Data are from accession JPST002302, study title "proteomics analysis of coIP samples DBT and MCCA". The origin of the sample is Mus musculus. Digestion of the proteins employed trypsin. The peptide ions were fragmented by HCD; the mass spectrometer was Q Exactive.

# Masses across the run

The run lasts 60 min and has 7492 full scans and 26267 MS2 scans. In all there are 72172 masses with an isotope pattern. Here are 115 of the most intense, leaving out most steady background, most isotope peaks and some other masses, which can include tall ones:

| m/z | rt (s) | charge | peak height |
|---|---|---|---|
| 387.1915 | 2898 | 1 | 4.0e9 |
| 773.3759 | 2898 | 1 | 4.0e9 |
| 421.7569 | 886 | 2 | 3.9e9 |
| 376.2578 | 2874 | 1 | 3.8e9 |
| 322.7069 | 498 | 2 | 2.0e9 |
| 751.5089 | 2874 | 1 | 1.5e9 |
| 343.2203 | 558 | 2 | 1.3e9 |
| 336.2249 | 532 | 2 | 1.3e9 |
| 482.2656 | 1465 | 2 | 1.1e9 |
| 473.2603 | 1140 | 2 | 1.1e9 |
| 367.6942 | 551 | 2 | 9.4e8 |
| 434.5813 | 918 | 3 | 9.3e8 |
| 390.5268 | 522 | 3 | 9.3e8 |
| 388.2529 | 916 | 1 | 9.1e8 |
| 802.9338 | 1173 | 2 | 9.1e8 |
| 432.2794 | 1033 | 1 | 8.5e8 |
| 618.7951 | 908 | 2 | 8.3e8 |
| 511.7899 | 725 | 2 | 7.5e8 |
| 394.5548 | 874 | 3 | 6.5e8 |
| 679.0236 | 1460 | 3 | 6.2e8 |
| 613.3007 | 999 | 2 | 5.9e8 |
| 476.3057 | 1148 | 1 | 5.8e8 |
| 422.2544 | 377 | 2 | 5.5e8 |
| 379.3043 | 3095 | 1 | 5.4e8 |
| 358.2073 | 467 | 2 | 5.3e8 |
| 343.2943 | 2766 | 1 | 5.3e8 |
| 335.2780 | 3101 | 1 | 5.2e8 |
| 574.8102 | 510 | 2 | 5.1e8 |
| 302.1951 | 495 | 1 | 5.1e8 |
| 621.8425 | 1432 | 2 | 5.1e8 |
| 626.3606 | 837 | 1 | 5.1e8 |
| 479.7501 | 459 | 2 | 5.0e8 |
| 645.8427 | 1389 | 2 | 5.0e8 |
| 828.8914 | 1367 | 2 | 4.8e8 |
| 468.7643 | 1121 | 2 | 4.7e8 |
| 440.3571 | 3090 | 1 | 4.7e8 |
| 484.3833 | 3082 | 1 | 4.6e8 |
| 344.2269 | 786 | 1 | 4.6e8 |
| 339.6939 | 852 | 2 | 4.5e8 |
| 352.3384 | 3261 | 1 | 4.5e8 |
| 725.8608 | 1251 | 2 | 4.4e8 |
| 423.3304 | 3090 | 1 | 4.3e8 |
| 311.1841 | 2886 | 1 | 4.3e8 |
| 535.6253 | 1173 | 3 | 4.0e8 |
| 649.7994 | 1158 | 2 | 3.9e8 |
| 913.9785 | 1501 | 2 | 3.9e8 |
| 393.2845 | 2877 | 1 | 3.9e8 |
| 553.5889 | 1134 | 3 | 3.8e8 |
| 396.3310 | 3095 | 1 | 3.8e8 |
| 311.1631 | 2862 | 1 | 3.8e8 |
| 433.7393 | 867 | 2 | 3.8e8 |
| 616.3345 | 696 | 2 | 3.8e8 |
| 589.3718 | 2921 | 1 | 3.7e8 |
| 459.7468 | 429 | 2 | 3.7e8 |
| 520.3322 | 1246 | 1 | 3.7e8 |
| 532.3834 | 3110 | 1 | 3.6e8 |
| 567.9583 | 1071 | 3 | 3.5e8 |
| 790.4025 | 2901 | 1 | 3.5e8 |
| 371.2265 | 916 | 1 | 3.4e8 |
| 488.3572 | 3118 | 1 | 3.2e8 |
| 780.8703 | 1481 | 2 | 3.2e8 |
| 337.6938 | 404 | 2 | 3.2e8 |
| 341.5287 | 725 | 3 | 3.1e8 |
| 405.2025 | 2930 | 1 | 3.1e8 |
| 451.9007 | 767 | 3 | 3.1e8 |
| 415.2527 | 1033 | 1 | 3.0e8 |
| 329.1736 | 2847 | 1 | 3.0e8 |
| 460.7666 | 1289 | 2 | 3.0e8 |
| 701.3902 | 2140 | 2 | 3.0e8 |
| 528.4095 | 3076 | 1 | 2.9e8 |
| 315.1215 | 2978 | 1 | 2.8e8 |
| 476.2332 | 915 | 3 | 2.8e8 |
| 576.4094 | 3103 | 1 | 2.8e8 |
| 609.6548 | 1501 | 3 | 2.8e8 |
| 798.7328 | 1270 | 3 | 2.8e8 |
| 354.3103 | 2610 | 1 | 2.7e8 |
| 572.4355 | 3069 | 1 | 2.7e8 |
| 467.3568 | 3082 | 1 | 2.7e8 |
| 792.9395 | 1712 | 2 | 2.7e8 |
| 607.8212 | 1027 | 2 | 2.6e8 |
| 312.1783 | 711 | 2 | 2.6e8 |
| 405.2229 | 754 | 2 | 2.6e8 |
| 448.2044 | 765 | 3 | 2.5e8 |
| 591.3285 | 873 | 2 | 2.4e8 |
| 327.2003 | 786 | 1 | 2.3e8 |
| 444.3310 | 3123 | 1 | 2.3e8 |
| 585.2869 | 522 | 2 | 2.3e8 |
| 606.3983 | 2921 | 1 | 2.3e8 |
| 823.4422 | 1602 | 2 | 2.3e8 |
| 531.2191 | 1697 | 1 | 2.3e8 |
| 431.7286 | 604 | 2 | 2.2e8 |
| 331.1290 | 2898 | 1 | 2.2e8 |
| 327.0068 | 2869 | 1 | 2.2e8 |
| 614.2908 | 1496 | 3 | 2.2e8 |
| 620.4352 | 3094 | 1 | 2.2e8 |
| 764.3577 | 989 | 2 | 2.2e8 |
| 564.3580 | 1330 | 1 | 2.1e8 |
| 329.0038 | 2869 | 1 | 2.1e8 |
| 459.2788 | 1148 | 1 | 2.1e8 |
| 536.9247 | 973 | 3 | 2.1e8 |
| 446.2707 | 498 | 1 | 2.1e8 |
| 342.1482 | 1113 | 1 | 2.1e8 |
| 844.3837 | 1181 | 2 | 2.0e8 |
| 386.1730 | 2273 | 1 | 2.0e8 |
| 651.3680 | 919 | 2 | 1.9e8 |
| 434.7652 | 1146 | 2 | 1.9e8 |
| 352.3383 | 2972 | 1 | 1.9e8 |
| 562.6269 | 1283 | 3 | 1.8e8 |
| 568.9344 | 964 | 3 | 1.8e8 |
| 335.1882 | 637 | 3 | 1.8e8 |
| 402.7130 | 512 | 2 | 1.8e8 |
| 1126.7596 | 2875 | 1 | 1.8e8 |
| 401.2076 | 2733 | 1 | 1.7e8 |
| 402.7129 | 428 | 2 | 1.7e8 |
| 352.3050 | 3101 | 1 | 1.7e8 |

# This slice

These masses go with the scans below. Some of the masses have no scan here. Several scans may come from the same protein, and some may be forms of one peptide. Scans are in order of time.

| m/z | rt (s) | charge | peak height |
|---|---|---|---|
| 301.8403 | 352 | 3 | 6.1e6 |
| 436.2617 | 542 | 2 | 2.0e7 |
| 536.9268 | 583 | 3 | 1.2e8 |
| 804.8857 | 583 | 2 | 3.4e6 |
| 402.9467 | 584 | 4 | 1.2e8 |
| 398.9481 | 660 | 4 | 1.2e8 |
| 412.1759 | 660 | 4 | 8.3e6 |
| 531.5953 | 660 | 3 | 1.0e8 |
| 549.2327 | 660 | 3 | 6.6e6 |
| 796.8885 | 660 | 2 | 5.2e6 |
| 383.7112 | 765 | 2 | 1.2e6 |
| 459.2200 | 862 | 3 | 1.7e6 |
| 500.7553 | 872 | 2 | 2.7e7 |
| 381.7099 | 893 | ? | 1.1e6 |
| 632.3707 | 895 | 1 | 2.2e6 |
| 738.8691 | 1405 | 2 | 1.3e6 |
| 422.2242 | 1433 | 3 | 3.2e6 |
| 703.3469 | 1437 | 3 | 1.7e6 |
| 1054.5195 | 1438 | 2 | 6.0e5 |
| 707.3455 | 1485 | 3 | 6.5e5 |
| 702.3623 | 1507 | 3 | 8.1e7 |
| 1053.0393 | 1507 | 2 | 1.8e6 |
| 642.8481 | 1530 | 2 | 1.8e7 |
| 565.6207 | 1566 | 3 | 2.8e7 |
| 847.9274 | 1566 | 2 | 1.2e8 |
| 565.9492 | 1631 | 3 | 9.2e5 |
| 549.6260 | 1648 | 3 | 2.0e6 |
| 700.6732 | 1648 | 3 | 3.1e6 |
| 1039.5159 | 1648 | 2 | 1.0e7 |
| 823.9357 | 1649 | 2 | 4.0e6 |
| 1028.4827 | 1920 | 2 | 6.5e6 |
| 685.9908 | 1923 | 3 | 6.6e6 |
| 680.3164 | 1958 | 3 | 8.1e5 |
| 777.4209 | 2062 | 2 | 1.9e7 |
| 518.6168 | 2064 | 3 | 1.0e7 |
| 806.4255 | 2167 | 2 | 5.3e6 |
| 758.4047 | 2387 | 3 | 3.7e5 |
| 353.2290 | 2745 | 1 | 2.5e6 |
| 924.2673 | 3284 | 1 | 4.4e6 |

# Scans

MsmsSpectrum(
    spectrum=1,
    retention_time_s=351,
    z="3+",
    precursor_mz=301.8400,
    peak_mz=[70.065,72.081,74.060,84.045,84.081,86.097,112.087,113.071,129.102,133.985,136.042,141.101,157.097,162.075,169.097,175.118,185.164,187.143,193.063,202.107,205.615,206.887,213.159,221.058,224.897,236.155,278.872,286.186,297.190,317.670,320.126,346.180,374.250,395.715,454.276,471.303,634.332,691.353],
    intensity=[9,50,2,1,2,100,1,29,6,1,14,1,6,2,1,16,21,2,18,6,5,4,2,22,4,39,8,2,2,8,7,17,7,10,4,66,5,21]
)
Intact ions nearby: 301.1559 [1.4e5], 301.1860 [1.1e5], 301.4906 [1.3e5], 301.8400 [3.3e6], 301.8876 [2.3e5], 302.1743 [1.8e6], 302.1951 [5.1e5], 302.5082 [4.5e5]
Suggested sequence: LVGM[Dioxidation]PAKR [90%]
Source protein: Stress-70 protein, mitochondrial (Hspa9, P38647)
Marked peaks:
ion	m/z
imm(P)	70.065
imm(V)	72.081
imm(K-NH3)	84.081
imm(L/I)	86.097
imm(R-NH3)	112.087
int(VG-CO)	129.102
int(PA-CO)	141.101
int(VG)	157.097
int(PA)	169.097
y1	175.118
a2	185.164
int(GM[Dioxidation]-CO)	193.063
b2	213.159
int(GM[Dioxidation])	221.058
y4^2	236.155
y2-NH3	286.186
int(PAK)	297.190
y5^2	317.670
int(VGM[Dioxidation])	320.126
y6^2	346.180
y3	374.250
y7^2	395.715
y4-NH3	454.276
y4	471.303
y5	634.332
y6	691.353

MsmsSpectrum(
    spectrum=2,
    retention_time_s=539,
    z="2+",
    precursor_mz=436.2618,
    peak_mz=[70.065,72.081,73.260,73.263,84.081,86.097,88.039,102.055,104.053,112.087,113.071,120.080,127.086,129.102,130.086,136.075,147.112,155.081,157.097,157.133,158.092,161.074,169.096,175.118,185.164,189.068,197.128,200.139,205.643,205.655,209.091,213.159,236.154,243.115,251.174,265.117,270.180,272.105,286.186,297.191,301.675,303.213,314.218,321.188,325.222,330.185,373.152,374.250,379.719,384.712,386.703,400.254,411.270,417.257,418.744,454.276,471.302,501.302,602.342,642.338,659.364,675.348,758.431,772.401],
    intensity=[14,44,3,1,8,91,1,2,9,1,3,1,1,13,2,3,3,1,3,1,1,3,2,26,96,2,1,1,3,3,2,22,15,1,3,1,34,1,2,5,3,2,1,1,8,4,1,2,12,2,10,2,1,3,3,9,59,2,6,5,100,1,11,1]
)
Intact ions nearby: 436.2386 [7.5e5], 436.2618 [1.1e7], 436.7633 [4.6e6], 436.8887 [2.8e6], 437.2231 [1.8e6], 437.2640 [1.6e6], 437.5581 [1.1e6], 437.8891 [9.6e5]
Compared with scan 1, this peptide measures about 31.99 Da lighter. The peaks in common include scan 1's b2, y1, y3, y4 and y4^2. Shifted by that mass, divided by the ion's charge: that scan's y5 to 602.342, y5^2 to 301.675, y6 to 659.364, y6^2 to 330.185, y7^2 to 379.719.
Suggested sequence: LVGMPAKR [99%]
Source protein: Stress-70 protein, mitochondrial (Hspa9, P38647)
Marked peaks:
ion	m/z
imm(P)	70.065
imm(V)	72.081
imm(K-NH3)	84.081
imm(L/I)	86.097
imm(M)	104.053
imm(R-NH3)	112.087
int(VG-CO)	129.102
int(VG)	157.097
y1-NH3	158.092
int(GM-CO)	161.074
int(PA)	169.096
y1	175.118
a2	185.164
int(GM)	189.068
int(AK)	200.139
b2	213.159
y4^2	236.154
b3	270.180
y2-NH3	286.186
int(PAK)	297.191
y5^2	301.675
y2	303.213
y6^2	330.185
y3	374.250
y7^2	379.719
y4-NH3	454.276
y4	471.302
y5	602.342
y6-NH3	642.338
y6	659.364
y7	758.431

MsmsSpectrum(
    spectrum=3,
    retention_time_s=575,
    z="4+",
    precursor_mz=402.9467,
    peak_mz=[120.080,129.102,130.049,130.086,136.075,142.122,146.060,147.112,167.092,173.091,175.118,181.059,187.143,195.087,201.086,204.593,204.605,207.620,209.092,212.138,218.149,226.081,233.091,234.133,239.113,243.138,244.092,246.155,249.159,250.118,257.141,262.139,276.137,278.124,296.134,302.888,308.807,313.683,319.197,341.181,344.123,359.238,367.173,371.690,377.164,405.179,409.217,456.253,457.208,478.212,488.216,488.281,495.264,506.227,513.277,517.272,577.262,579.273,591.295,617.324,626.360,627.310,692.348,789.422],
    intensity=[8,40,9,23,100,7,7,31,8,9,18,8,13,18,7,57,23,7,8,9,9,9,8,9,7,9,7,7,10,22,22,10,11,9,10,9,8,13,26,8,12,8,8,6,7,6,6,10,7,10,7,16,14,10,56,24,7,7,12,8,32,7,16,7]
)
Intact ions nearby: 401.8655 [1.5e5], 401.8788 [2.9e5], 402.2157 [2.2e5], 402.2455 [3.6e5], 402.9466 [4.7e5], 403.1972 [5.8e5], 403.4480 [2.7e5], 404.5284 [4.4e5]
Suggested sequence: M[Oxidation]KETAENYLGHTAK [99%]
Source protein: Stress-70 protein, mitochondrial (Hspa9, P38647)
Marked peaks:
ion	m/z
y1-H2O	129.102
y1-NH3	130.086
imm(Y)	136.075
y1	147.112
int(GH-CO)	167.092
int(TA)	173.091
int(GH)	195.087
int(AE)	201.086
b2-CH4SO	212.138
y2	218.149
int(EN-H2O)	226.081
int(HT)	239.113
int(EN)	244.092
y5^2	257.141
b2	276.137
int(GHT-H2O)	278.124
int(GHT)	296.134
y6^2	313.683
y3	319.197
b3-CH4SO	341.181
int(GHTA)	367.173
b3	405.179
int(LGHT)	409.217
y4	456.253
b4-H2O	488.216
y5-H2O	495.264
b4	506.227
y5	513.277
b5	577.262
y6	626.360
y7	789.422

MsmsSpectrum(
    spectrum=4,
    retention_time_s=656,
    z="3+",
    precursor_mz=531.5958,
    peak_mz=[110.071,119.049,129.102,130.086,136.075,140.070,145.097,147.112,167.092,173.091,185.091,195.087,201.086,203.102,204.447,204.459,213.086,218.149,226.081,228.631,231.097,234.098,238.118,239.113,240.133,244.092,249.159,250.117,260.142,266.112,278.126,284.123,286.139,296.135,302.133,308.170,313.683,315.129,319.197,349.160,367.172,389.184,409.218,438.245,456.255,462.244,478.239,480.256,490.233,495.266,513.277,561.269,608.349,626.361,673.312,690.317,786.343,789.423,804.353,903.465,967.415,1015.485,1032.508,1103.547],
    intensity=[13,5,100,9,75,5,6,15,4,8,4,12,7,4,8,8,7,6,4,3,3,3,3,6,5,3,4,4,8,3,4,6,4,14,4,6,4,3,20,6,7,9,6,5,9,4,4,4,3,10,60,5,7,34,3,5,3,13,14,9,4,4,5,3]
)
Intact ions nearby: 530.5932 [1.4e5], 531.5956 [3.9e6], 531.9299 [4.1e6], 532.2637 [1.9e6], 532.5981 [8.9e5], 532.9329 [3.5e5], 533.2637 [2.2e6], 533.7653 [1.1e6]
Against scan 3, the neutral mass is about 15.99 Da lighter. Shared peaks include that scan's y1, y2, y3, y4, y5, y6, y6^2 and y7. Shifted by that mass: scan 3's b2 to 260.142, b3 to 389.184, b4 to 490.233, b5 to 561.269.
Suggested sequence: MKETAENYLGHTAK [99%]
Source protein: Stress-70 protein, mitochondrial (Hspa9, P38647)
Marked peaks:
ion	m/z
imm(H)	110.071
y1-H2O	129.102
y1-NH3	130.086
imm(Y)	136.075
int(TA-CO)	145.097
y1	147.112
int(GH-CO)	167.092
int(TA)	173.091
int(GH)	195.087
int(AE)	201.086
int(ET-CO)	203.102
int(ET-H2O)	213.086
y2	218.149
int(EN-H2O)	226.081
y4^2	228.631
int(ET)	231.097
int(HT)	239.113
int(EN)	244.092
b2	260.142
int(GHT-H2O)	278.126
int(ETA-H2O)	284.123
int(GHT)	296.135
int(ETA)	302.133
int(LGH)	308.170
y6^2	313.683
int(AEN)	315.129
y3	319.197
int(GHTA)	367.172
b3	389.184
int(LGHT)	409.218
y4-H2O	438.245
y4	456.255
b4	490.233
y5-H2O	495.266
y5	513.277
b5	561.269
y6-H2O	608.349
y6	626.361
b6	690.317
b7-H2O	786.343
y7	789.423
b7	804.353
y8	903.465
b8	967.415
y9-NH3	1015.485
y9	1032.508
y10	1103.547

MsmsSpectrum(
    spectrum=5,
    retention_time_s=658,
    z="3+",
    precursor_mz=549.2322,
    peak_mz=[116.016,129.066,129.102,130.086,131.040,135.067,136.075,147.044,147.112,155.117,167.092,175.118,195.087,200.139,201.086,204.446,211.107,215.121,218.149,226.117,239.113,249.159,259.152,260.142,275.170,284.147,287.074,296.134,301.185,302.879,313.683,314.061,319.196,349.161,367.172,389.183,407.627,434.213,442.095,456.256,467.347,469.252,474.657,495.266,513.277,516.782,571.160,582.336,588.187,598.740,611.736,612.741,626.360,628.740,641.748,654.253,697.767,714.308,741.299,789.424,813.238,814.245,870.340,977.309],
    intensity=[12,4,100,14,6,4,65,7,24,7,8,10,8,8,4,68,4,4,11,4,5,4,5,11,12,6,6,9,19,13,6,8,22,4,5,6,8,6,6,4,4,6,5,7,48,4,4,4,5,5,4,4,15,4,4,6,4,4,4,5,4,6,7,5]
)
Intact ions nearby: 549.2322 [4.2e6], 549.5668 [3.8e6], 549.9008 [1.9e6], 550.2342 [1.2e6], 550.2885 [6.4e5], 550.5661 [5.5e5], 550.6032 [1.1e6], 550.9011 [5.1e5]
Relative to scan 4, the neutral mass is about 52.91 Da heavier. Recurring here: that scan's y1, y2, y3, y4, y5, y6, y6^2 and y7.
Suggested sequence: MKETAENYLGHTAK + an iron(III) ion in place of three protons (+52.911 Da) (site open) [90%]
Source protein: Stress-70 protein, mitochondrial (Hspa9, P38647)
Marked peaks:
ion	m/z
y1-H2O	129.102
y1-NH3	130.086
imm(Y)	136.075
y1	147.112
y2-H2O	200.139
y2	218.149
b2	260.142
int(GHT)	296.134
y3-H2O	301.185
y6^2	313.683
y3	319.196
int(GHTA)	367.172
b3	389.183
y4	456.256
y5-H2O	495.266
y5	513.277
y6	626.360
y7	789.424

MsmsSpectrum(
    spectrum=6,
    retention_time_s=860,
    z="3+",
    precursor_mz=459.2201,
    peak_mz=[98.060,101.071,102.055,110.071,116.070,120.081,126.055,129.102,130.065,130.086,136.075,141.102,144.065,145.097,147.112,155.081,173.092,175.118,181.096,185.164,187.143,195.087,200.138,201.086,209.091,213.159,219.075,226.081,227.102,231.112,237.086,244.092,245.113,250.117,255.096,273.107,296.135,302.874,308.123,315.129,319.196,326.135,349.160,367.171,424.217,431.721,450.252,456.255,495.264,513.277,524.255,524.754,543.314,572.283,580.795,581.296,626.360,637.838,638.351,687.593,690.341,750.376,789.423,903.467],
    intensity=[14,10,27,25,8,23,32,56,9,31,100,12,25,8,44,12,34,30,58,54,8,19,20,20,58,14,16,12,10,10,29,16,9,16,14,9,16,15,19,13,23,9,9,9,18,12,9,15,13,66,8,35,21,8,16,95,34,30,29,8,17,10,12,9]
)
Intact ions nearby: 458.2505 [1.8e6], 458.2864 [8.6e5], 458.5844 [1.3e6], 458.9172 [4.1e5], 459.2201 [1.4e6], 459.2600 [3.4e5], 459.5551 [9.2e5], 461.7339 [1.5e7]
Compared with scan 4, this peptide measures about 217.13 Da lighter. Recurring here: scan 4's y1, y3, y4, y5, y6, y7 and y8. Moved by the same mass: that scan's b4 to 273.107 (b2 here).
Suggested sequence: [Acetyl]-ETAENYLGHTAK [80%]
Source protein: Stress-70 protein, mitochondrial (Hspa9, P38647), if the peptide is right
Marked peaks:
ion	m/z
imm(E)	102.055
imm(H)	110.071
y1-H2O	129.102
y1-NH3	130.086
imm(Y)	136.075
a1	144.065
y1	147.112
y2-H2O	200.138
a2	245.113
b2-H2O	255.096
b2	273.107
int(GHT)	296.135
int(AEN)	315.129
y3	319.196
b3-H2O	326.135
int(GHTA)	367.171
y4	456.255
y5-H2O	495.264
y5	513.277
y6	626.360
y7	789.423
y8	903.467

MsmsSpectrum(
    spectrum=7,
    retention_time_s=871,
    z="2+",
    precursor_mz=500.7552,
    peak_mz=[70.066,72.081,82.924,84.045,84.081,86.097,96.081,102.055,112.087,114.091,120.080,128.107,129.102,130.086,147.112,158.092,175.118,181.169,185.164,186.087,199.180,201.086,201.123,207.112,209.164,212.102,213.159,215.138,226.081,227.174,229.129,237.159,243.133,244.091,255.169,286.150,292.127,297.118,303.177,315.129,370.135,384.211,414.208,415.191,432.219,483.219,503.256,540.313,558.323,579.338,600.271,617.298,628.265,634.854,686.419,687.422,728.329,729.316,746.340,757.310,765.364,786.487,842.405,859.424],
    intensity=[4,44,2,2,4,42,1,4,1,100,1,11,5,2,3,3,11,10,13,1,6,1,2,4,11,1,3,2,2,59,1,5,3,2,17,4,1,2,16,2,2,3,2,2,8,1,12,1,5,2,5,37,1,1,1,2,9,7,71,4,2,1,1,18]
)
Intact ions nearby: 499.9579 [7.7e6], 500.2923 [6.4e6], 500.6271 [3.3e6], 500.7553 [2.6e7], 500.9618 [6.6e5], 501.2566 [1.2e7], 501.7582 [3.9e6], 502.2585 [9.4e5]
Suggested sequence: [Acetyl]-VLENAEGAR [85%]
Source protein: Stress-70 protein, mitochondrial (Hspa9, P38647)
Marked peaks:
ion	m/z
imm(V)	72.081
imm(E-H2O)	84.045
imm(L/I)	86.097
imm(E)	102.055
imm(R-NH3)	112.087
a1	114.091
y1-NH3	158.092
y1	175.118
int(NA)	186.087
int(AE)	201.086
int(LE-CO)	215.138
int(EN-H2O)	226.081
a2	227.174
y2-NH3	229.129
b2-H2O	237.159
int(LE)	243.133
int(EN)	244.091
b2	255.169
y3-NH3	286.150
int(ENA-H2O)	297.118
y3	303.177
int(ENA)	315.129
b3	384.211
y4-H2O	414.208
y4-NH3	415.191
y4	432.219
y5	503.256
y6-NH3	600.271
y6	617.298
y7-H2O	728.329
y7-NH3	729.316
y7	746.340
y8-NH3	842.405
y8	859.424

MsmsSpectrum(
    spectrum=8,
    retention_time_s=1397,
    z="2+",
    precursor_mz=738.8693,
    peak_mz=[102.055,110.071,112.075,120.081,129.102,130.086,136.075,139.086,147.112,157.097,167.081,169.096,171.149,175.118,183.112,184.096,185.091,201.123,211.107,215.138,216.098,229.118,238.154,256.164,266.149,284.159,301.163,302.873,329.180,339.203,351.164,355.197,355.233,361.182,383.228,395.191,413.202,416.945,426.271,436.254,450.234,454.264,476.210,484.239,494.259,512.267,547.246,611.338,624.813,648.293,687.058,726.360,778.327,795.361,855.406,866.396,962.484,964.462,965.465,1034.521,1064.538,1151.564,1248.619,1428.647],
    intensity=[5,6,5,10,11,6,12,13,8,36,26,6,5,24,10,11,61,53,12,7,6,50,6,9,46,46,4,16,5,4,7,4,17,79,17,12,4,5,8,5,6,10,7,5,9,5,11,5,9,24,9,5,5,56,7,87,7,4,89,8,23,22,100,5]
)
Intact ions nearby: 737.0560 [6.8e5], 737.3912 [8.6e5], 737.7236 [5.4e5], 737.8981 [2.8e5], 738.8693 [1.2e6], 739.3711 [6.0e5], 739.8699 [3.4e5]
Suggested sequence: [Delta:H(2)C(2)]-TTPSVVAFTADGER [75%]
Source protein: Stress-70 protein, mitochondrial (Hspa9, P38647), if the peptide is right
Marked peaks:
ion	m/z
imm(E)	102.055
imm(F)	120.081
int(PS-CO)	157.097
int(PS-H2O)	167.081
y1	175.118
int(PS)	185.091
a2	201.123
b2-H2O	211.107
b2	229.118
int(PSV-H2O)	266.149
int(PSV)	284.159
y3	361.182
int(PSVV)	383.228
b4-H2O	395.191
b4	413.202
int(PSVVA)	454.264
y4	476.210
b5-H2O	494.259
b5	512.267
y5	547.246
b6	611.338
y12^2	624.813
y6	648.293
y7-NH3	778.327
y7	795.361
y8	866.396
y9	965.465
y10	1064.538
y11	1151.564
y12	1248.619

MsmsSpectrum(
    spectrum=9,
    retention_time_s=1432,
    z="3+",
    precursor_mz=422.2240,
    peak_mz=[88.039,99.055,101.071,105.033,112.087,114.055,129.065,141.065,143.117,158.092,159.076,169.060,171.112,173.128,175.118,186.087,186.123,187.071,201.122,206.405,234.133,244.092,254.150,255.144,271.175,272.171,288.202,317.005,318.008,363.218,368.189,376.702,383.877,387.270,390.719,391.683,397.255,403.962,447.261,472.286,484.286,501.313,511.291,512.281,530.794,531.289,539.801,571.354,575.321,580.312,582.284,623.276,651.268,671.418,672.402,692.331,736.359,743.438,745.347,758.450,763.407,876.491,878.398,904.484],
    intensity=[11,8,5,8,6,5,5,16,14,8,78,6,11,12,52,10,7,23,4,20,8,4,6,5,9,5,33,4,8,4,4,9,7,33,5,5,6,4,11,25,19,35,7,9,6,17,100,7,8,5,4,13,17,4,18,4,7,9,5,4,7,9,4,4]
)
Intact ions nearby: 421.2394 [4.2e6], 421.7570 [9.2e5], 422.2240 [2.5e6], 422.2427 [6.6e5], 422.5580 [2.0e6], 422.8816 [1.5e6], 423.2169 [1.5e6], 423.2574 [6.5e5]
Suggested sequence: unassigned

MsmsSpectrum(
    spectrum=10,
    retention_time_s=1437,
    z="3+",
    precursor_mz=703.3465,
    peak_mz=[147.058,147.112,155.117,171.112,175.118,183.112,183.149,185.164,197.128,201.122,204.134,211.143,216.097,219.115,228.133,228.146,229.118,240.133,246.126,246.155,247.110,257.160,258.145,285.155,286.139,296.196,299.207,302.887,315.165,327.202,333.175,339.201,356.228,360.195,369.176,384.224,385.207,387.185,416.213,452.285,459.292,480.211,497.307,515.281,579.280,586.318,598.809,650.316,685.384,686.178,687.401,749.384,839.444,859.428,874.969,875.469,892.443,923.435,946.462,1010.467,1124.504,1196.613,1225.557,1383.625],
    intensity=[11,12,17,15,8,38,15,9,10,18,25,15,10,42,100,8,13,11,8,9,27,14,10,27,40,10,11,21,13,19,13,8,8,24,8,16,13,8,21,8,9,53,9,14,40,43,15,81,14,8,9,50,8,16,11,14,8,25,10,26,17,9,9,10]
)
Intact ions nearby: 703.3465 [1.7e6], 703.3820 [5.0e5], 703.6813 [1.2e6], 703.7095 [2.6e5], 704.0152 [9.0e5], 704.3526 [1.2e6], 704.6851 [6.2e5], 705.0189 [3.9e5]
Suggested sequence: GAVVGIDLGTTNSC[Propionamide]VAVM[Oxidation]EGK [90%]
Source protein: Stress-70 protein, mitochondrial (Hspa9, P38647)
Marked peaks:
ion	m/z
y1	147.112
int(AV)	171.112
int(ID-CO)	201.122
y2	204.134
int(TN)	216.097
int(VM[Oxidation]-CO)	219.115
b3	228.133
int(ID)	229.118
int(VM[Oxidation])	247.110
int(GID)	286.139
a4	299.207
y3-H2O	315.165
b4	327.202
y3	333.175
a5	356.228
b5	384.224
int(VGID)	385.207
int(DLGT)	387.185
y4-CH4SO	416.213
y4	480.211
b6	497.307
y5-CH4SO	515.281
y5	579.280
y6-CH4SO	586.318
y6	650.316
y7-CH4SO	685.384
y7	749.384
y8-CH4SO	859.428
y8	923.435
y9-CH4SO	946.462
y9	1010.467
y10	1124.504
y11	1225.557
y13	1383.625

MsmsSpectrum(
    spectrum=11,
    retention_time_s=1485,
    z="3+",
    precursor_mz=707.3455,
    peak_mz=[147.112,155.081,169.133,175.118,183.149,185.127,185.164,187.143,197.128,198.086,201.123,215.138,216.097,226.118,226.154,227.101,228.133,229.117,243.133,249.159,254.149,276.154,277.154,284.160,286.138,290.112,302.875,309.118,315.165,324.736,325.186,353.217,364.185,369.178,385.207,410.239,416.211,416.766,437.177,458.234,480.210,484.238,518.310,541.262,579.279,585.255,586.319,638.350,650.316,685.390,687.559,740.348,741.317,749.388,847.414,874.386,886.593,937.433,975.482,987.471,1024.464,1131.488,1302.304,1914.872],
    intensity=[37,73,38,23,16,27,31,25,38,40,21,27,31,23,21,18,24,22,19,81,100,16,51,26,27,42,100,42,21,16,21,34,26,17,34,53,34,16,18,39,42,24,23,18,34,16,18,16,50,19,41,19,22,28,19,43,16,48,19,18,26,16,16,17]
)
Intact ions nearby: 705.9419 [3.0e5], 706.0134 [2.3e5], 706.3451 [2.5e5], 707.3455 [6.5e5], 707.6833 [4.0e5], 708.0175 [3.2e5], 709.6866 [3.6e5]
Compared with scan 10, the neutral mass is about 12.00 Da heavier. Shared peaks include scan 10's y1, y4, y5, y6 and y7.
Suggested sequence: [Delta:H(2)C(2)]-GAVVGIDLGTTNSC[Carbamidomethyl]VAVM[Oxidation]EGK [90%]
Source protein: Stress-70 protein, mitochondrial (Hspa9, P38647)
Marked peaks:
ion	m/z
y1	147.112
b2	155.081
a3	226.154
b3	254.149
int(GID)	286.138
y3-H2O	315.165
b4	353.217
int(VGID)	385.207
b5	410.239
y4-CH4SO	416.211
y4	480.210
y5	579.279
y6-CH4SO	586.319
b7	638.350
y6	650.316
y7-CH4SO	685.390
y7	749.388

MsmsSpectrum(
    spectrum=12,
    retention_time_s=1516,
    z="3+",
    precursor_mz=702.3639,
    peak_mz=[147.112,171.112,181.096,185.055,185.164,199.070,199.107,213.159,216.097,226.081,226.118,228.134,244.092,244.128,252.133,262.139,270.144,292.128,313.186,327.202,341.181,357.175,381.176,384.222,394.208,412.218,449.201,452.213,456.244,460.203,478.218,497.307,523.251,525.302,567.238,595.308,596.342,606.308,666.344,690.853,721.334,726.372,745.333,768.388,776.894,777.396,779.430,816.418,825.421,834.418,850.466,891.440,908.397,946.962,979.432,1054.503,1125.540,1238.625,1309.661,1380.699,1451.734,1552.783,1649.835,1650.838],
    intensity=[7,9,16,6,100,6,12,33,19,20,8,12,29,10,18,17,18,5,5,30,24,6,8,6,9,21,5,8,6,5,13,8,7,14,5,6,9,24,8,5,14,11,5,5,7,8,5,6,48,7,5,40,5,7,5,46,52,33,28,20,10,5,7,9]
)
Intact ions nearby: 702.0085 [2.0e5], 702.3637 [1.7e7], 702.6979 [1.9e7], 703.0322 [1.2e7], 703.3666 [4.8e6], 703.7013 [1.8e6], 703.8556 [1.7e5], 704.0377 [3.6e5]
Suggested sequence: VINEPTAAALAYGLDKSEDK [99%]
Source protein: Stress-70 protein, mitochondrial (Hspa9, P38647)
Marked peaks:
ion	m/z
y1	147.112
int(GL)	171.112
int(PT-H2O)	181.096
a2	185.164
int(PT)	199.107
b2	213.159
int(NE-CO)	216.097
int(NE-H2O)	226.081
int(IN)	228.134
int(NE)	244.092
y2-H2O	244.128
int(PTA-H2O)	252.133
y2	262.139
int(PTA)	270.144
int(AYG)	292.128
b3	327.202
int(PTAA)	341.181
int(INE)	357.175
int(PTAAA)	412.218
int(YGLD)	449.201
b4	456.244
y4-H2O	460.203
y4	478.218
int(PTAAAL)	525.302
y5	606.308
y13^2	690.853
y6	721.334
y14^2	726.372
y15-NH3^2	768.388
y15^2	776.894
y15^2 13C	777.396
y16^2	825.421
y7	834.418
y8	891.440
y18^2	946.962
y9	1054.503
y10	1125.540
y11	1238.625
y12	1309.661
y13	1380.699
y14	1451.734
y15	1552.783
y16	1649.835
y16 13C	1650.838

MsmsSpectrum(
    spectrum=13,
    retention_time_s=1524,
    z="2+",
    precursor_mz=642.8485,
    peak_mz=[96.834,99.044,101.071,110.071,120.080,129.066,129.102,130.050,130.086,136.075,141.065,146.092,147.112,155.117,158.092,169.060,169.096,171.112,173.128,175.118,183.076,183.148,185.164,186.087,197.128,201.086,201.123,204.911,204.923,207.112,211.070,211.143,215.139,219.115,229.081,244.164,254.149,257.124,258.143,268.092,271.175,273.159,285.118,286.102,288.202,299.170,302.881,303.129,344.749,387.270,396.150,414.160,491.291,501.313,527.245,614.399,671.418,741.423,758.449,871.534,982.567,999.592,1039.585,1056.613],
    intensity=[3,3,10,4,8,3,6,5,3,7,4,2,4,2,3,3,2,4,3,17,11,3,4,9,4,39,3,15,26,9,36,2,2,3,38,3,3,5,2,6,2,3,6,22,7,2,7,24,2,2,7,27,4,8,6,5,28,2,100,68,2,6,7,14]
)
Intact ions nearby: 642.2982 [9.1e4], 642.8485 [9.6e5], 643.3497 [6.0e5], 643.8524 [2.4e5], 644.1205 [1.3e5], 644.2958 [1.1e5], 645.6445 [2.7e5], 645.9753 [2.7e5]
Suggested sequence: [Acetyl]-DAGQISGLNVLR [70%]
Source protein: Stress-70 protein, mitochondrial (Hspa9, P38647), if the peptide is right
Marked peaks:
ion	m/z
imm(Q)	101.071
int(AG)	129.066
a1	130.050
y1-NH3	158.092
int(GL)	171.112
int(IS-CO)	173.128
y1	175.118
int(GQ)	186.087
a2	201.086
int(IS)	201.123
b2-H2O	211.070
b2	229.081
int(AGQ)	257.124
int(ISG)	258.143
b3-H2O	268.092
y2-NH3	271.175
b3	286.102
y2	288.202
int(GQI)	299.170
y3	387.270
b4-H2O	396.150
b4	414.160
y9-H2O^2	491.291
y4	501.313
b5	527.245
y5	614.399
y6	671.418
y7-NH3	741.423
y7	758.449
y8	871.534
y9-NH3	982.567
y9	999.592
y10-NH3	1039.585
y10	1056.613

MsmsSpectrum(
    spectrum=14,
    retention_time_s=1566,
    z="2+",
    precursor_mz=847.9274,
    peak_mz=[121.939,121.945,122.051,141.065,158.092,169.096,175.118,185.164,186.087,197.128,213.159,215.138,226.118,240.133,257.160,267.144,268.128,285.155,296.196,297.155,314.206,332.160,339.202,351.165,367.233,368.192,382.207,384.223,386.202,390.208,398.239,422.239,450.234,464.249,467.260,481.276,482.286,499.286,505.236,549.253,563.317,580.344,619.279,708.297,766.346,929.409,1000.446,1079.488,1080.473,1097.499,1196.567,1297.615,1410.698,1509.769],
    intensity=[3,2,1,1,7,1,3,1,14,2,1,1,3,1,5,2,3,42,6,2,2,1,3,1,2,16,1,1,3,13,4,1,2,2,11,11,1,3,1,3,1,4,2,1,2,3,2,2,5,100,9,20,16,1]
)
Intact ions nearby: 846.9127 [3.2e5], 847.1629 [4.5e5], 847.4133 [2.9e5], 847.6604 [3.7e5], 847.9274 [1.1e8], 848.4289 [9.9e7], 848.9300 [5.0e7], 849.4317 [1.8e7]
Suggested sequence: NAVITVPAYFNDSQR [99%]
Source protein: Stress-70 protein, mitochondrial (Hspa9, P38647) (or a close relative)
Marked peaks:
ion	m/z
a2	158.092
int(PA)	169.096
y1	175.118
int(VI-CO)	185.164
b2	186.087
int(VP)	197.128
int(VI)	213.159
int(IT)	215.138
a3	257.160
b3-H2O	267.144
b3-NH3	268.128
b3	285.155
int(VIT-H2O)	296.196
int(VIT)	314.206
int(PAY)	332.160
y3	390.208
b4	398.239
b5-H2O	481.276
b5	499.286
y4	505.236
y9^2	549.253
b6-H2O	580.344
y5	619.279
int(PAYFND)	708.297
y6	766.346
y7	929.409
y8	1000.446
y9-H2O	1079.488
y9-NH3	1080.473
y9	1097.499
y10	1196.567
y11	1297.615
y12	1410.698
y13	1509.769

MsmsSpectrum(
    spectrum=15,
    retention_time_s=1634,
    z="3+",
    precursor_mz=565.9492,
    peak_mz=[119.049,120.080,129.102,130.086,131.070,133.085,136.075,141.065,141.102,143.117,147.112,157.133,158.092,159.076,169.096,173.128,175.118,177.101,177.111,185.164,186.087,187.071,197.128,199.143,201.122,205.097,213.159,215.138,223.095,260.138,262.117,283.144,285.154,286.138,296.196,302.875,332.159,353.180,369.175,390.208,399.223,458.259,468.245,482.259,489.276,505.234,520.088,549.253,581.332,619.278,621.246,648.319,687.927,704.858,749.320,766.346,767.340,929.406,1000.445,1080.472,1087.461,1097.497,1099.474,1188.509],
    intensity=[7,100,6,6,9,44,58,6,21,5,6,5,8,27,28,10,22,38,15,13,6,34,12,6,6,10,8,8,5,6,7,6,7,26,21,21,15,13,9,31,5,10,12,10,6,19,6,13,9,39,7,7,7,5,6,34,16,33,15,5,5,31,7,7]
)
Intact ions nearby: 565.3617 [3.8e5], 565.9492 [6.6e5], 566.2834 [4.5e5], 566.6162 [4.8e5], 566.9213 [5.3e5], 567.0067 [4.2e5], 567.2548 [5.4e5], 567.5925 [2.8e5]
Relative to scan 14, this peptide measures about 0.99 Da heavier. Shared peaks include that scan's y3, y4, y5, y6, y7, y8, y9 and y9^2. Moved by the same mass: that scan's b2 to 187.071, b3 to 286.138, b4 to 399.223.
Suggested sequence: N[Deamidated]AVITVPAYFNDSQR [95%]
Source protein: Stress-70 protein, mitochondrial (Hspa9, P38647) (or a close relative)
Marked peaks:
ion	m/z
imm(F)	120.080
imm(Y)	136.075
int(PA-CO)	141.102
y1-NH3	158.092
a2	159.076
int(PA)	169.096
int(TV-CO)	173.128
y1	175.118
int(VI-CO)	185.164
b2	187.071
int(VP)	197.128
int(TV)	201.122
int(VI)	213.159
int(IT)	215.138
int(FN)	262.117
b3	286.138
int(PAY)	332.159
y3	390.208
b4	399.223
b5-H2O	482.259
y4	505.234
y9^2	549.253
b6-H2O	581.332
y5	619.278
y6-NH3	749.320
y6	766.346
y7	929.406
y8	1000.445
y9-NH3	1080.472
y9	1097.497

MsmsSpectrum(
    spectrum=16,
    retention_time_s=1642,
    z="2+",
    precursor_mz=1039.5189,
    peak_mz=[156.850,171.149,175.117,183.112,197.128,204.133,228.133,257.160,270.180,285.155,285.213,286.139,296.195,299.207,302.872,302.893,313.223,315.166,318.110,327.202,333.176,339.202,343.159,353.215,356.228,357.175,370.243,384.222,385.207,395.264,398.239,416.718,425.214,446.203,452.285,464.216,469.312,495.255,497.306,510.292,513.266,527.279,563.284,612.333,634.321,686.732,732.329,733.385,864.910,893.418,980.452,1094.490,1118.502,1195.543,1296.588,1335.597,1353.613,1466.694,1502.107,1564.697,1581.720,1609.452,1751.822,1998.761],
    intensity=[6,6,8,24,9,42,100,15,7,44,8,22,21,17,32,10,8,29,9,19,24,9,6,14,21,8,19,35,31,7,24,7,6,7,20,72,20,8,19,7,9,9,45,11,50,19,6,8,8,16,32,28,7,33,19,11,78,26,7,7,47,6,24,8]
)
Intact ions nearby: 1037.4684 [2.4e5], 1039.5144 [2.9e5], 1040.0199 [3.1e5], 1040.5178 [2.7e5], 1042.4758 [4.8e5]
Relative to scan 10, this peptide measures about 29.99 Da lighter. The peaks in common include that scan's b3, b4, b5, b6, y2 and y3. Shifted by that mass: that scan's y9 to 980.452, y10 to 1094.490, y11 to 1195.543, y13 to 1353.613.
Suggested sequence: GAVVGIDLGTTNSC[Carbamidomethyl]VAVMEGK [99%]
Source protein: Stress-70 protein, mitochondrial (Hspa9, P38647)
Marked peaks:
ion	m/z
y2	204.133
b3	228.133
int(AVV)	270.180
int(GID)	286.139
a4	299.207
y3-H2O	315.166
int(MEG)	318.110
b4	327.202
y3	333.176
a5	356.228
b5	384.222
int(VGID)	385.207
y4-H2O	446.203
y4	464.216
a6	469.312
b6	497.306
y5	563.284
b7	612.333
y6	634.321
y7	733.385
y8	893.418
y9	980.452
y10	1094.490
y11	1195.543
y12	1296.588
y13-H2O	1335.597
y13	1353.613
y14	1466.694
y15-NH3	1564.697
y15	1581.720
y17	1751.822

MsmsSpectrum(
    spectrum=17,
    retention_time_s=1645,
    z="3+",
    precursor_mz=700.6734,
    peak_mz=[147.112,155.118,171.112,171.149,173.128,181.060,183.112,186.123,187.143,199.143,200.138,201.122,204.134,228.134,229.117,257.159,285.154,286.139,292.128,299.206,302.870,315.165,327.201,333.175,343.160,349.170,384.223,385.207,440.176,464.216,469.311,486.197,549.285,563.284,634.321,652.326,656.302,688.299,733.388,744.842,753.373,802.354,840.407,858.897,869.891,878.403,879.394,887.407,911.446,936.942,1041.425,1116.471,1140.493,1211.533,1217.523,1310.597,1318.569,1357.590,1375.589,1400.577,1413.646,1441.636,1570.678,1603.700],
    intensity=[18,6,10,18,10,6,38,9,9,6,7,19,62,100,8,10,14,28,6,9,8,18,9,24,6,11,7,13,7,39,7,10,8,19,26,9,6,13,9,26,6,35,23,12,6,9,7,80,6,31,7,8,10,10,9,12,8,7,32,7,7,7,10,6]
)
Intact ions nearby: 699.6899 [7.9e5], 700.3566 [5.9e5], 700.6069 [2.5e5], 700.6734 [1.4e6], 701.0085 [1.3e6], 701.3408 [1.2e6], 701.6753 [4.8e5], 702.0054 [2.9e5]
Suggested sequence: no confident match

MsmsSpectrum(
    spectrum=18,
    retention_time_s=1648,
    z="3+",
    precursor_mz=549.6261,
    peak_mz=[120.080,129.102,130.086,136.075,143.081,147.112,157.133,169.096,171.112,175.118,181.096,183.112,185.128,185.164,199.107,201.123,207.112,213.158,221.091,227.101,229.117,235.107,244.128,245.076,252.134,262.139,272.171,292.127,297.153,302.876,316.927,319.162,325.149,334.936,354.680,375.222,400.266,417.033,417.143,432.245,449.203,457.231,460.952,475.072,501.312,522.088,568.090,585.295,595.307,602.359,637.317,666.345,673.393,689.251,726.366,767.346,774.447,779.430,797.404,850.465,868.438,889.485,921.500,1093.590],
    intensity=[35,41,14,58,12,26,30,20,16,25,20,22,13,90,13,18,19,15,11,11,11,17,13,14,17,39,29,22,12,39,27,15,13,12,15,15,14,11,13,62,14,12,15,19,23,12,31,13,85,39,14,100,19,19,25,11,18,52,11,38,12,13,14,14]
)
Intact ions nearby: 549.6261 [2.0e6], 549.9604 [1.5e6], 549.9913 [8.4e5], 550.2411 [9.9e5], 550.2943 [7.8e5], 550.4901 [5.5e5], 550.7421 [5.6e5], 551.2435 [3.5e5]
Compared with scan 12, this peptide measures about 458.21 Da lighter. The peaks in common include that scan's b2, y1 and y2.
Suggested sequence: VIN[Deamidated]EPTAAALAYGLDK [95%]
Source protein: Stress-70 protein, mitochondrial (Hspa9, P38647)
Marked peaks:
ion	m/z
y1-H2O	129.102
y1-NH3	130.086
imm(Y)	136.075
int(AA)	143.081
y1	147.112
int(AL-CO)	157.133
int(GL)	171.112
int(PT-H2O)	181.096
int(AL)	185.128
a2	185.164
int(PT)	199.107
int(IN[Deamidated]-CO)	201.123
int(AY-CO)	207.112
b2	213.158
int(YG)	221.091
int(EP)	227.101
int(IN[Deamidated])	229.117
int(AY)	235.107
y2-H2O	244.128
int(N[Deamidated]E)	245.076
y2	262.139
int(AYG)	292.127
y3	375.222
y4	432.245
int(YGLD)	449.203
b4	457.231
y5	595.307
b6-H2O	637.317
y6	666.345
b7	726.366
y7	779.430
b8	797.404
y8	850.465
b9	868.438
y9	921.500
y11	1093.590

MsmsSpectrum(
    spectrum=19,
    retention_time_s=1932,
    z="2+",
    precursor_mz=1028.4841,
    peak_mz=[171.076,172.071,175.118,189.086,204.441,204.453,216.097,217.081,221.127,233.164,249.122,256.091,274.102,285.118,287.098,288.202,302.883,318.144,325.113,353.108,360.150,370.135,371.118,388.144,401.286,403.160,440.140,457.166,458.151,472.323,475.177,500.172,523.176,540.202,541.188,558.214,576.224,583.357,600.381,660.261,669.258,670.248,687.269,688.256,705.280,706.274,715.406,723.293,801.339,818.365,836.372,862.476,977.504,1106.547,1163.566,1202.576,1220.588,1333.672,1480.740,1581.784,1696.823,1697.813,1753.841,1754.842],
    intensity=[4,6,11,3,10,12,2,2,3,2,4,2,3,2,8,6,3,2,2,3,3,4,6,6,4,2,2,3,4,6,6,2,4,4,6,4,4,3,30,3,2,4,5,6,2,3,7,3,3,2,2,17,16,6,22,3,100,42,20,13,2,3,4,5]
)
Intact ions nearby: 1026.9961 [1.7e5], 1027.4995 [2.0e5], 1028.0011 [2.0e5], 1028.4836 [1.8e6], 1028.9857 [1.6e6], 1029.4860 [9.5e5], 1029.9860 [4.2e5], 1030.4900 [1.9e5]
Suggested sequence: STNGDTFLGGEDFDQALLR [99%]
Source protein: Stress-70 protein, mitochondrial (Hspa9, P38647)
Marked peaks:
ion	m/z
b2-H2O	171.076
int(NG)	172.071
y1	175.118
b2	189.086
int(TN)	216.097
int(DT)	217.081
int(TF-CO)	221.127
int(TF)	249.122
int(GDT-H2O)	256.091
int(GDT)	274.102
b3-H2O	285.118
int(NGD)	287.098
y2	288.202
b4	360.150
int(TNGD)	388.144
y3	401.286
b5-H2O	457.166
b5-NH3	458.151
y4	472.323
b5	475.177
b6-H2O	558.214
b6	576.224
y5-NH3	583.357
y5	600.381
b7-H2O	705.280
y6	715.406
b7	723.293
b8-H2O	818.365
b8	836.372
y7	862.476
y8	977.504
y9	1106.547
y10	1163.566
y11-H2O	1202.576
y11	1220.588
y12	1333.672
y13	1480.740
y14	1581.784
y15	1696.823
y15 13C	1697.813
y16	1753.841
y16 13C	1754.842

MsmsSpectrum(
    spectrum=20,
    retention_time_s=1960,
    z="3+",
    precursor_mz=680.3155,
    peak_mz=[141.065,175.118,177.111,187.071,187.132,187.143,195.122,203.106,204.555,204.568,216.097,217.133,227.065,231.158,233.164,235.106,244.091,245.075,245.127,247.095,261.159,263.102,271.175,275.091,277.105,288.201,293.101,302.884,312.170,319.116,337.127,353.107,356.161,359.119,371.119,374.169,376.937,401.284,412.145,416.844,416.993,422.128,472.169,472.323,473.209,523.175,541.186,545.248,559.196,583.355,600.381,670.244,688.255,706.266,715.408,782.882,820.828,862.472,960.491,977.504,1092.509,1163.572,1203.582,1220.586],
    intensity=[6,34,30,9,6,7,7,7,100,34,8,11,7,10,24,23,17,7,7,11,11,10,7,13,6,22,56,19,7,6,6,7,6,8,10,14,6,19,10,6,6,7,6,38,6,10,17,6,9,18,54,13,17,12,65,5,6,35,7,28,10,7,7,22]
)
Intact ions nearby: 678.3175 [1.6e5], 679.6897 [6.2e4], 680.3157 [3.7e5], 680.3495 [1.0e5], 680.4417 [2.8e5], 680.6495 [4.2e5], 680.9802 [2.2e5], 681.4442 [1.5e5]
Against scan 19, the neutral mass is about 17.03 Da lighter. Shared peaks include scan 19's y3, y4, y5, y6, y7, y8, y10 and y11. Shifted by that mass: that scan's b6 to 559.196, b7 to 706.266.
Suggested sequence: STN[Ammonia-loss]GDTFLGGEDFDQALLR [65%]
Source protein: Stress-70 protein, mitochondrial (Hspa9, P38647), if the peptide is right
Marked peaks:
ion	m/z
y1	175.118
int(GE)	187.071
int(DQ-CO)	216.097
int(ED-H2O)	227.065
int(FL-CO)	233.164
int(DF-CO)	235.106
int(DQ)	244.091
int(ED)	245.075
int(FL)	261.159
int(DF)	263.102
y2-NH3	271.175
y2	288.201
int(GGED)	359.119
int(TN[Ammonia-loss]GD)	371.119
y3	401.284
y4	472.323
b6-H2O	541.186
b6	559.196
y5-NH3	583.355
y5	600.381
b7-H2O	688.255
b7	706.266
y6	715.408
y14-NH3^2	782.882
y7	862.472
y8	977.504
y10	1163.572
y11	1220.586

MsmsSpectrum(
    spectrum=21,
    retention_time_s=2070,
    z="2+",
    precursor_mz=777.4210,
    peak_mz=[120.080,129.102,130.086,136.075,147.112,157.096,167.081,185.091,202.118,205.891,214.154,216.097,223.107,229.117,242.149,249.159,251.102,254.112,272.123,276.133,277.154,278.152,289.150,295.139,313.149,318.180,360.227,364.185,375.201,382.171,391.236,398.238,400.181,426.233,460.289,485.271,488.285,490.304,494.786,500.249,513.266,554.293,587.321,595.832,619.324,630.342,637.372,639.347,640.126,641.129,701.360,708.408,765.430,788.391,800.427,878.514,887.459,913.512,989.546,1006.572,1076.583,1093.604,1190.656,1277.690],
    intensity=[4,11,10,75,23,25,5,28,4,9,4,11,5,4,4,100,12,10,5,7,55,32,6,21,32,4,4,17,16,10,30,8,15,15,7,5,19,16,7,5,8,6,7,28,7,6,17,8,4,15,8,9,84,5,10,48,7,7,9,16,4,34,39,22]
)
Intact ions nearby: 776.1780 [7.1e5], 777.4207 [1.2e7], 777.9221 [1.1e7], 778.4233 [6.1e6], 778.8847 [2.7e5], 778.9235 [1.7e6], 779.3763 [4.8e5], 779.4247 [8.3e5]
Suggested sequence: LYSPSQIGAFVLMK [99%]
Source protein: Stress-70 protein, mitochondrial (Hspa9, P38647)
Marked peaks:
ion	m/z
imm(F)	120.080
y1-H2O	129.102
y1-NH3	130.086
imm(Y)	136.075
y1	147.112
int(SP-CO)	157.096
int(SP-H2O)	167.081
int(SP)	185.091
int(QI-CO)	214.154
int(SQ)	216.097
int(YS-CO)	223.107
int(QI)	242.149
a2	249.159
int(YS)	251.102
int(SPS-H2O)	254.112
int(SPS)	272.123
int(GAF)	276.133
b2	277.154
y2	278.152
int(PSQ-H2O)	295.139
int(PSQ)	313.149
int(AFV)	318.180
int(FVL)	360.227
b3	364.185
int(GAFV)	375.201
y3	391.236
int(SPSQ)	400.181
int(PSQI)	426.233
y4	490.304
int(PSQIGA)	554.293
y11-NH3^2	587.321
y11^2	595.832
y12-H2O^2	630.342
y5	637.372
y12^2	639.347
y6	708.408
y7	765.430
y8	878.514
y9-NH3	989.546
y9	1006.572
y10-NH3	1076.583
y10	1093.604
y11	1190.656
y12	1277.690

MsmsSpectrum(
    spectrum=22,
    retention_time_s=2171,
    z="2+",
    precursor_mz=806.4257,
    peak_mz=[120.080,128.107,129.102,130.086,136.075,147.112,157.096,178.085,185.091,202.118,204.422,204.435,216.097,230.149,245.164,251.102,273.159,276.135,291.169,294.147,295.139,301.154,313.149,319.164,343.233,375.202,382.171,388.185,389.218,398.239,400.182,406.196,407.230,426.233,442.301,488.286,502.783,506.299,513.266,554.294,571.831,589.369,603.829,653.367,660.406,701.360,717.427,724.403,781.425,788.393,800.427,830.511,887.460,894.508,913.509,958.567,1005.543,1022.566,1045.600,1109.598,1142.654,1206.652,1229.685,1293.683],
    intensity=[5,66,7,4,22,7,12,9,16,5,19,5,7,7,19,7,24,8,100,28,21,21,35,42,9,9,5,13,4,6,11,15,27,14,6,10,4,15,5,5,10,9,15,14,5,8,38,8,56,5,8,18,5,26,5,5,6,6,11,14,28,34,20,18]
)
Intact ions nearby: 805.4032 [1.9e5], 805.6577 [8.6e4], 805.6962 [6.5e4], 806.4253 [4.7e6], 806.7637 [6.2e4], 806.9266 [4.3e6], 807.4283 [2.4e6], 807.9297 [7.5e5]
Suggested sequence: [Acetyl]-LYSPSQIGAFVLM[Oxidation]K [75%]
Source protein: Stress-70 protein, mitochondrial (Hspa9, P38647), if the peptide is right
Marked peaks:
ion	m/z
imm(F)	120.080
a1	128.107
y1-H2O	129.102
y1-NH3	130.086
imm(Y)	136.075
y1	147.112
int(SP-CO)	157.096
int(SP)	185.091
int(SQ)	216.097
y2-CH4SO	230.149
int(YS)	251.102
y2-H2O	276.135
a2	291.169
y2	294.147
int(PSQ-H2O)	295.139
b2-H2O	301.154
int(PSQ)	313.149
b2	319.164
y3-CH4SO	343.233
int(GAFV)	375.202
b3-H2O	388.185
y3-H2O	389.218
int(SPSQ)	400.182
b3	406.196
y3	407.230
int(PSQI)	426.233
y4-CH4SO	442.301
y4-H2O	488.286
y4	506.299
int(PSQIGA)	554.294
y11-CH4SO^2	571.831
y5-CH4SO	589.369
y11^2	603.829
y5	653.367
y6-CH4SO	660.406
y7-CH4SO	717.427
y6	724.403
y7	781.425
y8-CH4SO	830.511
y8	894.508
y9-CH4SO	958.567
y9-NH3	1005.543
y9	1022.566
y10-CH4SO	1045.600
y10	1109.598
y11-CH4SO	1142.654
y11	1206.652
y12-CH4SO	1229.685
y12	1293.683

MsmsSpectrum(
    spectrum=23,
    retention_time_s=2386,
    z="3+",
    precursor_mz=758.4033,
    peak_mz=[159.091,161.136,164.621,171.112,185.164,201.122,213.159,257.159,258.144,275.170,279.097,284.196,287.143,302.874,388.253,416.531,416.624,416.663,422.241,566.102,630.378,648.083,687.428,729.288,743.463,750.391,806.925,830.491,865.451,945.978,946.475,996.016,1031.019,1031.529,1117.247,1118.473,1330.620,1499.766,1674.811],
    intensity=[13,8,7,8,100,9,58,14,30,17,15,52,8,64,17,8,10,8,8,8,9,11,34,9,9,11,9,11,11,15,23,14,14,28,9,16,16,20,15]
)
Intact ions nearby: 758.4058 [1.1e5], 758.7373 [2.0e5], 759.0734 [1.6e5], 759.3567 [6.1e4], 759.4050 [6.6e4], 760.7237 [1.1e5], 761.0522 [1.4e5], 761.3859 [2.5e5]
Suggested sequence: VIAVYDLGGGTFDISILEIQK with a sodium ion in place of a proton (+21.982 Da); the site is not settled [90%]
Source protein: Stress-70 protein, mitochondrial (Hspa9, P38647)
Marked peaks:
ion	m/z
int(AV)	171.112
a2	185.164
int(IS)	201.122
b2	213.159
y2-H2O	257.159
y2-NH3	258.144
y2	275.170
int(YD)	279.097
b3	284.196
y3	388.253
y5	630.378
y6	743.463
y14^2	750.391
y15^2	806.925
y7	830.491
y17^2	945.978
y17^2 13C	946.475
y19^2	1031.019
y19^2 13C	1031.529
b13	1330.620
y14	1499.766

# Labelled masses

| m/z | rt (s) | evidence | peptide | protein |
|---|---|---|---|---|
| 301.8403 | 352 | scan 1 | LVGM[Dioxidation]PAKR | Hspa9 |
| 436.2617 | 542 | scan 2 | LVGMPAKR | Hspa9 |
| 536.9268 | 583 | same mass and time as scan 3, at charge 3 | M[Oxidation]KETAENYLGHTAK | Hspa9 |
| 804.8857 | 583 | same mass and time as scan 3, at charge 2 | M[Oxidation]KETAENYLGHTAK | Hspa9 |
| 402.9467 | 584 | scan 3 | M[Oxidation]KETAENYLGHTAK | Hspa9 |
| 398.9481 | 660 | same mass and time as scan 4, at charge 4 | MKETAENYLGHTAK | Hspa9 |
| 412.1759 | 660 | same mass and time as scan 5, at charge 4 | MKETAENYLGHTAK with an iron(III) ion in place of three protons (+52.911 Da); the site is not settled | Hspa9 |
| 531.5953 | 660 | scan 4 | MKETAENYLGHTAK | Hspa9 |
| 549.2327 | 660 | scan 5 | MKETAENYLGHTAK and an iron(III) ion in place of three protons (+52.911 Da), position not fixed by the fragments | Hspa9 |
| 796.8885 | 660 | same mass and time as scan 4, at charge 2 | MKETAENYLGHTAK | Hspa9 |
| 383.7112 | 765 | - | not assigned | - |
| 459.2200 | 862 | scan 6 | [Acetyl]-ETAENYLGHTAK (uncertain) | Hspa9, if the peptide is right |
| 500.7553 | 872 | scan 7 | [Acetyl]-VLENAEGAR | Hspa9 |
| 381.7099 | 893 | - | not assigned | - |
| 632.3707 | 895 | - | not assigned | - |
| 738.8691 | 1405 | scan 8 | [Delta:H(2)C(2)]-TTPSVVAFTADGER (uncertain) | Hspa9, if the peptide is right |
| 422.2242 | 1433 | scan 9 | not assigned | - |
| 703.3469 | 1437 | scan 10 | GAVVGIDLGTTNSC[Propionamide]VAVM[Oxidation]EGK | Hspa9 |
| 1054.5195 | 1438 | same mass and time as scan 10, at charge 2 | GAVVGIDLGTTNSC[Propionamide]VAVM[Oxidation]EGK | Hspa9 |
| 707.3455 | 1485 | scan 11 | [Delta:H(2)C(2)]-GAVVGIDLGTTNSC[Carbamidomethyl]VAVM[Oxidation]EGK | Hspa9 |
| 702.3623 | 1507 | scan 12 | VINEPTAAALAYGLDKSEDK | Hspa9 |
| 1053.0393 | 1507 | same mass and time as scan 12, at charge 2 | VINEPTAAALAYGLDKSEDK | Hspa9 |
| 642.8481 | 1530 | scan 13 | [Acetyl]-DAGQISGLNVLR (uncertain) | Hspa9, if the peptide is right |
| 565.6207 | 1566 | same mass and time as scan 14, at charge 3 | NAVITVPAYFNDSQR | Hspa9 (or a close relative) |
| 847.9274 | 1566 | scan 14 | NAVITVPAYFNDSQR | Hspa9 (or a close relative) |
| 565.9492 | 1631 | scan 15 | N[Deamidated]AVITVPAYFNDSQR | Hspa9 (or a close relative) |
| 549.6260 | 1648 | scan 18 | VIN[Deamidated]EPTAAALAYGLDK | Hspa9 |
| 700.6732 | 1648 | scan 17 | not assigned | - |
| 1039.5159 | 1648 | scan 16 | GAVVGIDLGTTNSC[Carbamidomethyl]VAVMEGK | Hspa9 |
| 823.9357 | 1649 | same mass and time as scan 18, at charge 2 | VIN[Deamidated]EPTAAALAYGLDK | Hspa9 |
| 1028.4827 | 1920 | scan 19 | STNGDTFLGGEDFDQALLR | Hspa9 |
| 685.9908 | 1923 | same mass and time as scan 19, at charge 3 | STNGDTFLGGEDFDQALLR | Hspa9 |
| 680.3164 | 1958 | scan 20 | STN[Ammonia-loss]GDTFLGGEDFDQALLR (uncertain) | Hspa9, if the peptide is right |
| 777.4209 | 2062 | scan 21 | LYSPSQIGAFVLMK | Hspa9 |
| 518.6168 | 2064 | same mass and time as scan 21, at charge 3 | LYSPSQIGAFVLMK | Hspa9 |
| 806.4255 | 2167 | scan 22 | [Acetyl]-LYSPSQIGAFVLM[Oxidation]K (uncertain) | Hspa9, if the peptide is right |
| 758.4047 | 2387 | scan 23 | VIAVYDLGGGTFDISILEIQK + a sodium ion in place of a proton (+21.982 Da) (site open) | Hspa9 |
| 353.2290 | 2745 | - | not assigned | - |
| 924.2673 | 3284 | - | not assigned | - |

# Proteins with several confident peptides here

- Scans 1, 2, 3, 4, 5, 7, 10, 11, 12, 14, 15, 16, 18, 19, 21 and 23: 10 peptides of Stress-70 protein, mitochondrial (Hspa9, P38647). These scans cover residues 53-73, 77-85, 100-107, 160-202, 219-259 and 266-284 of its 679 residues. 1 of the peptides could also come from a close relative. Scans 6, 8, 13, 20 and 22 may belong here too.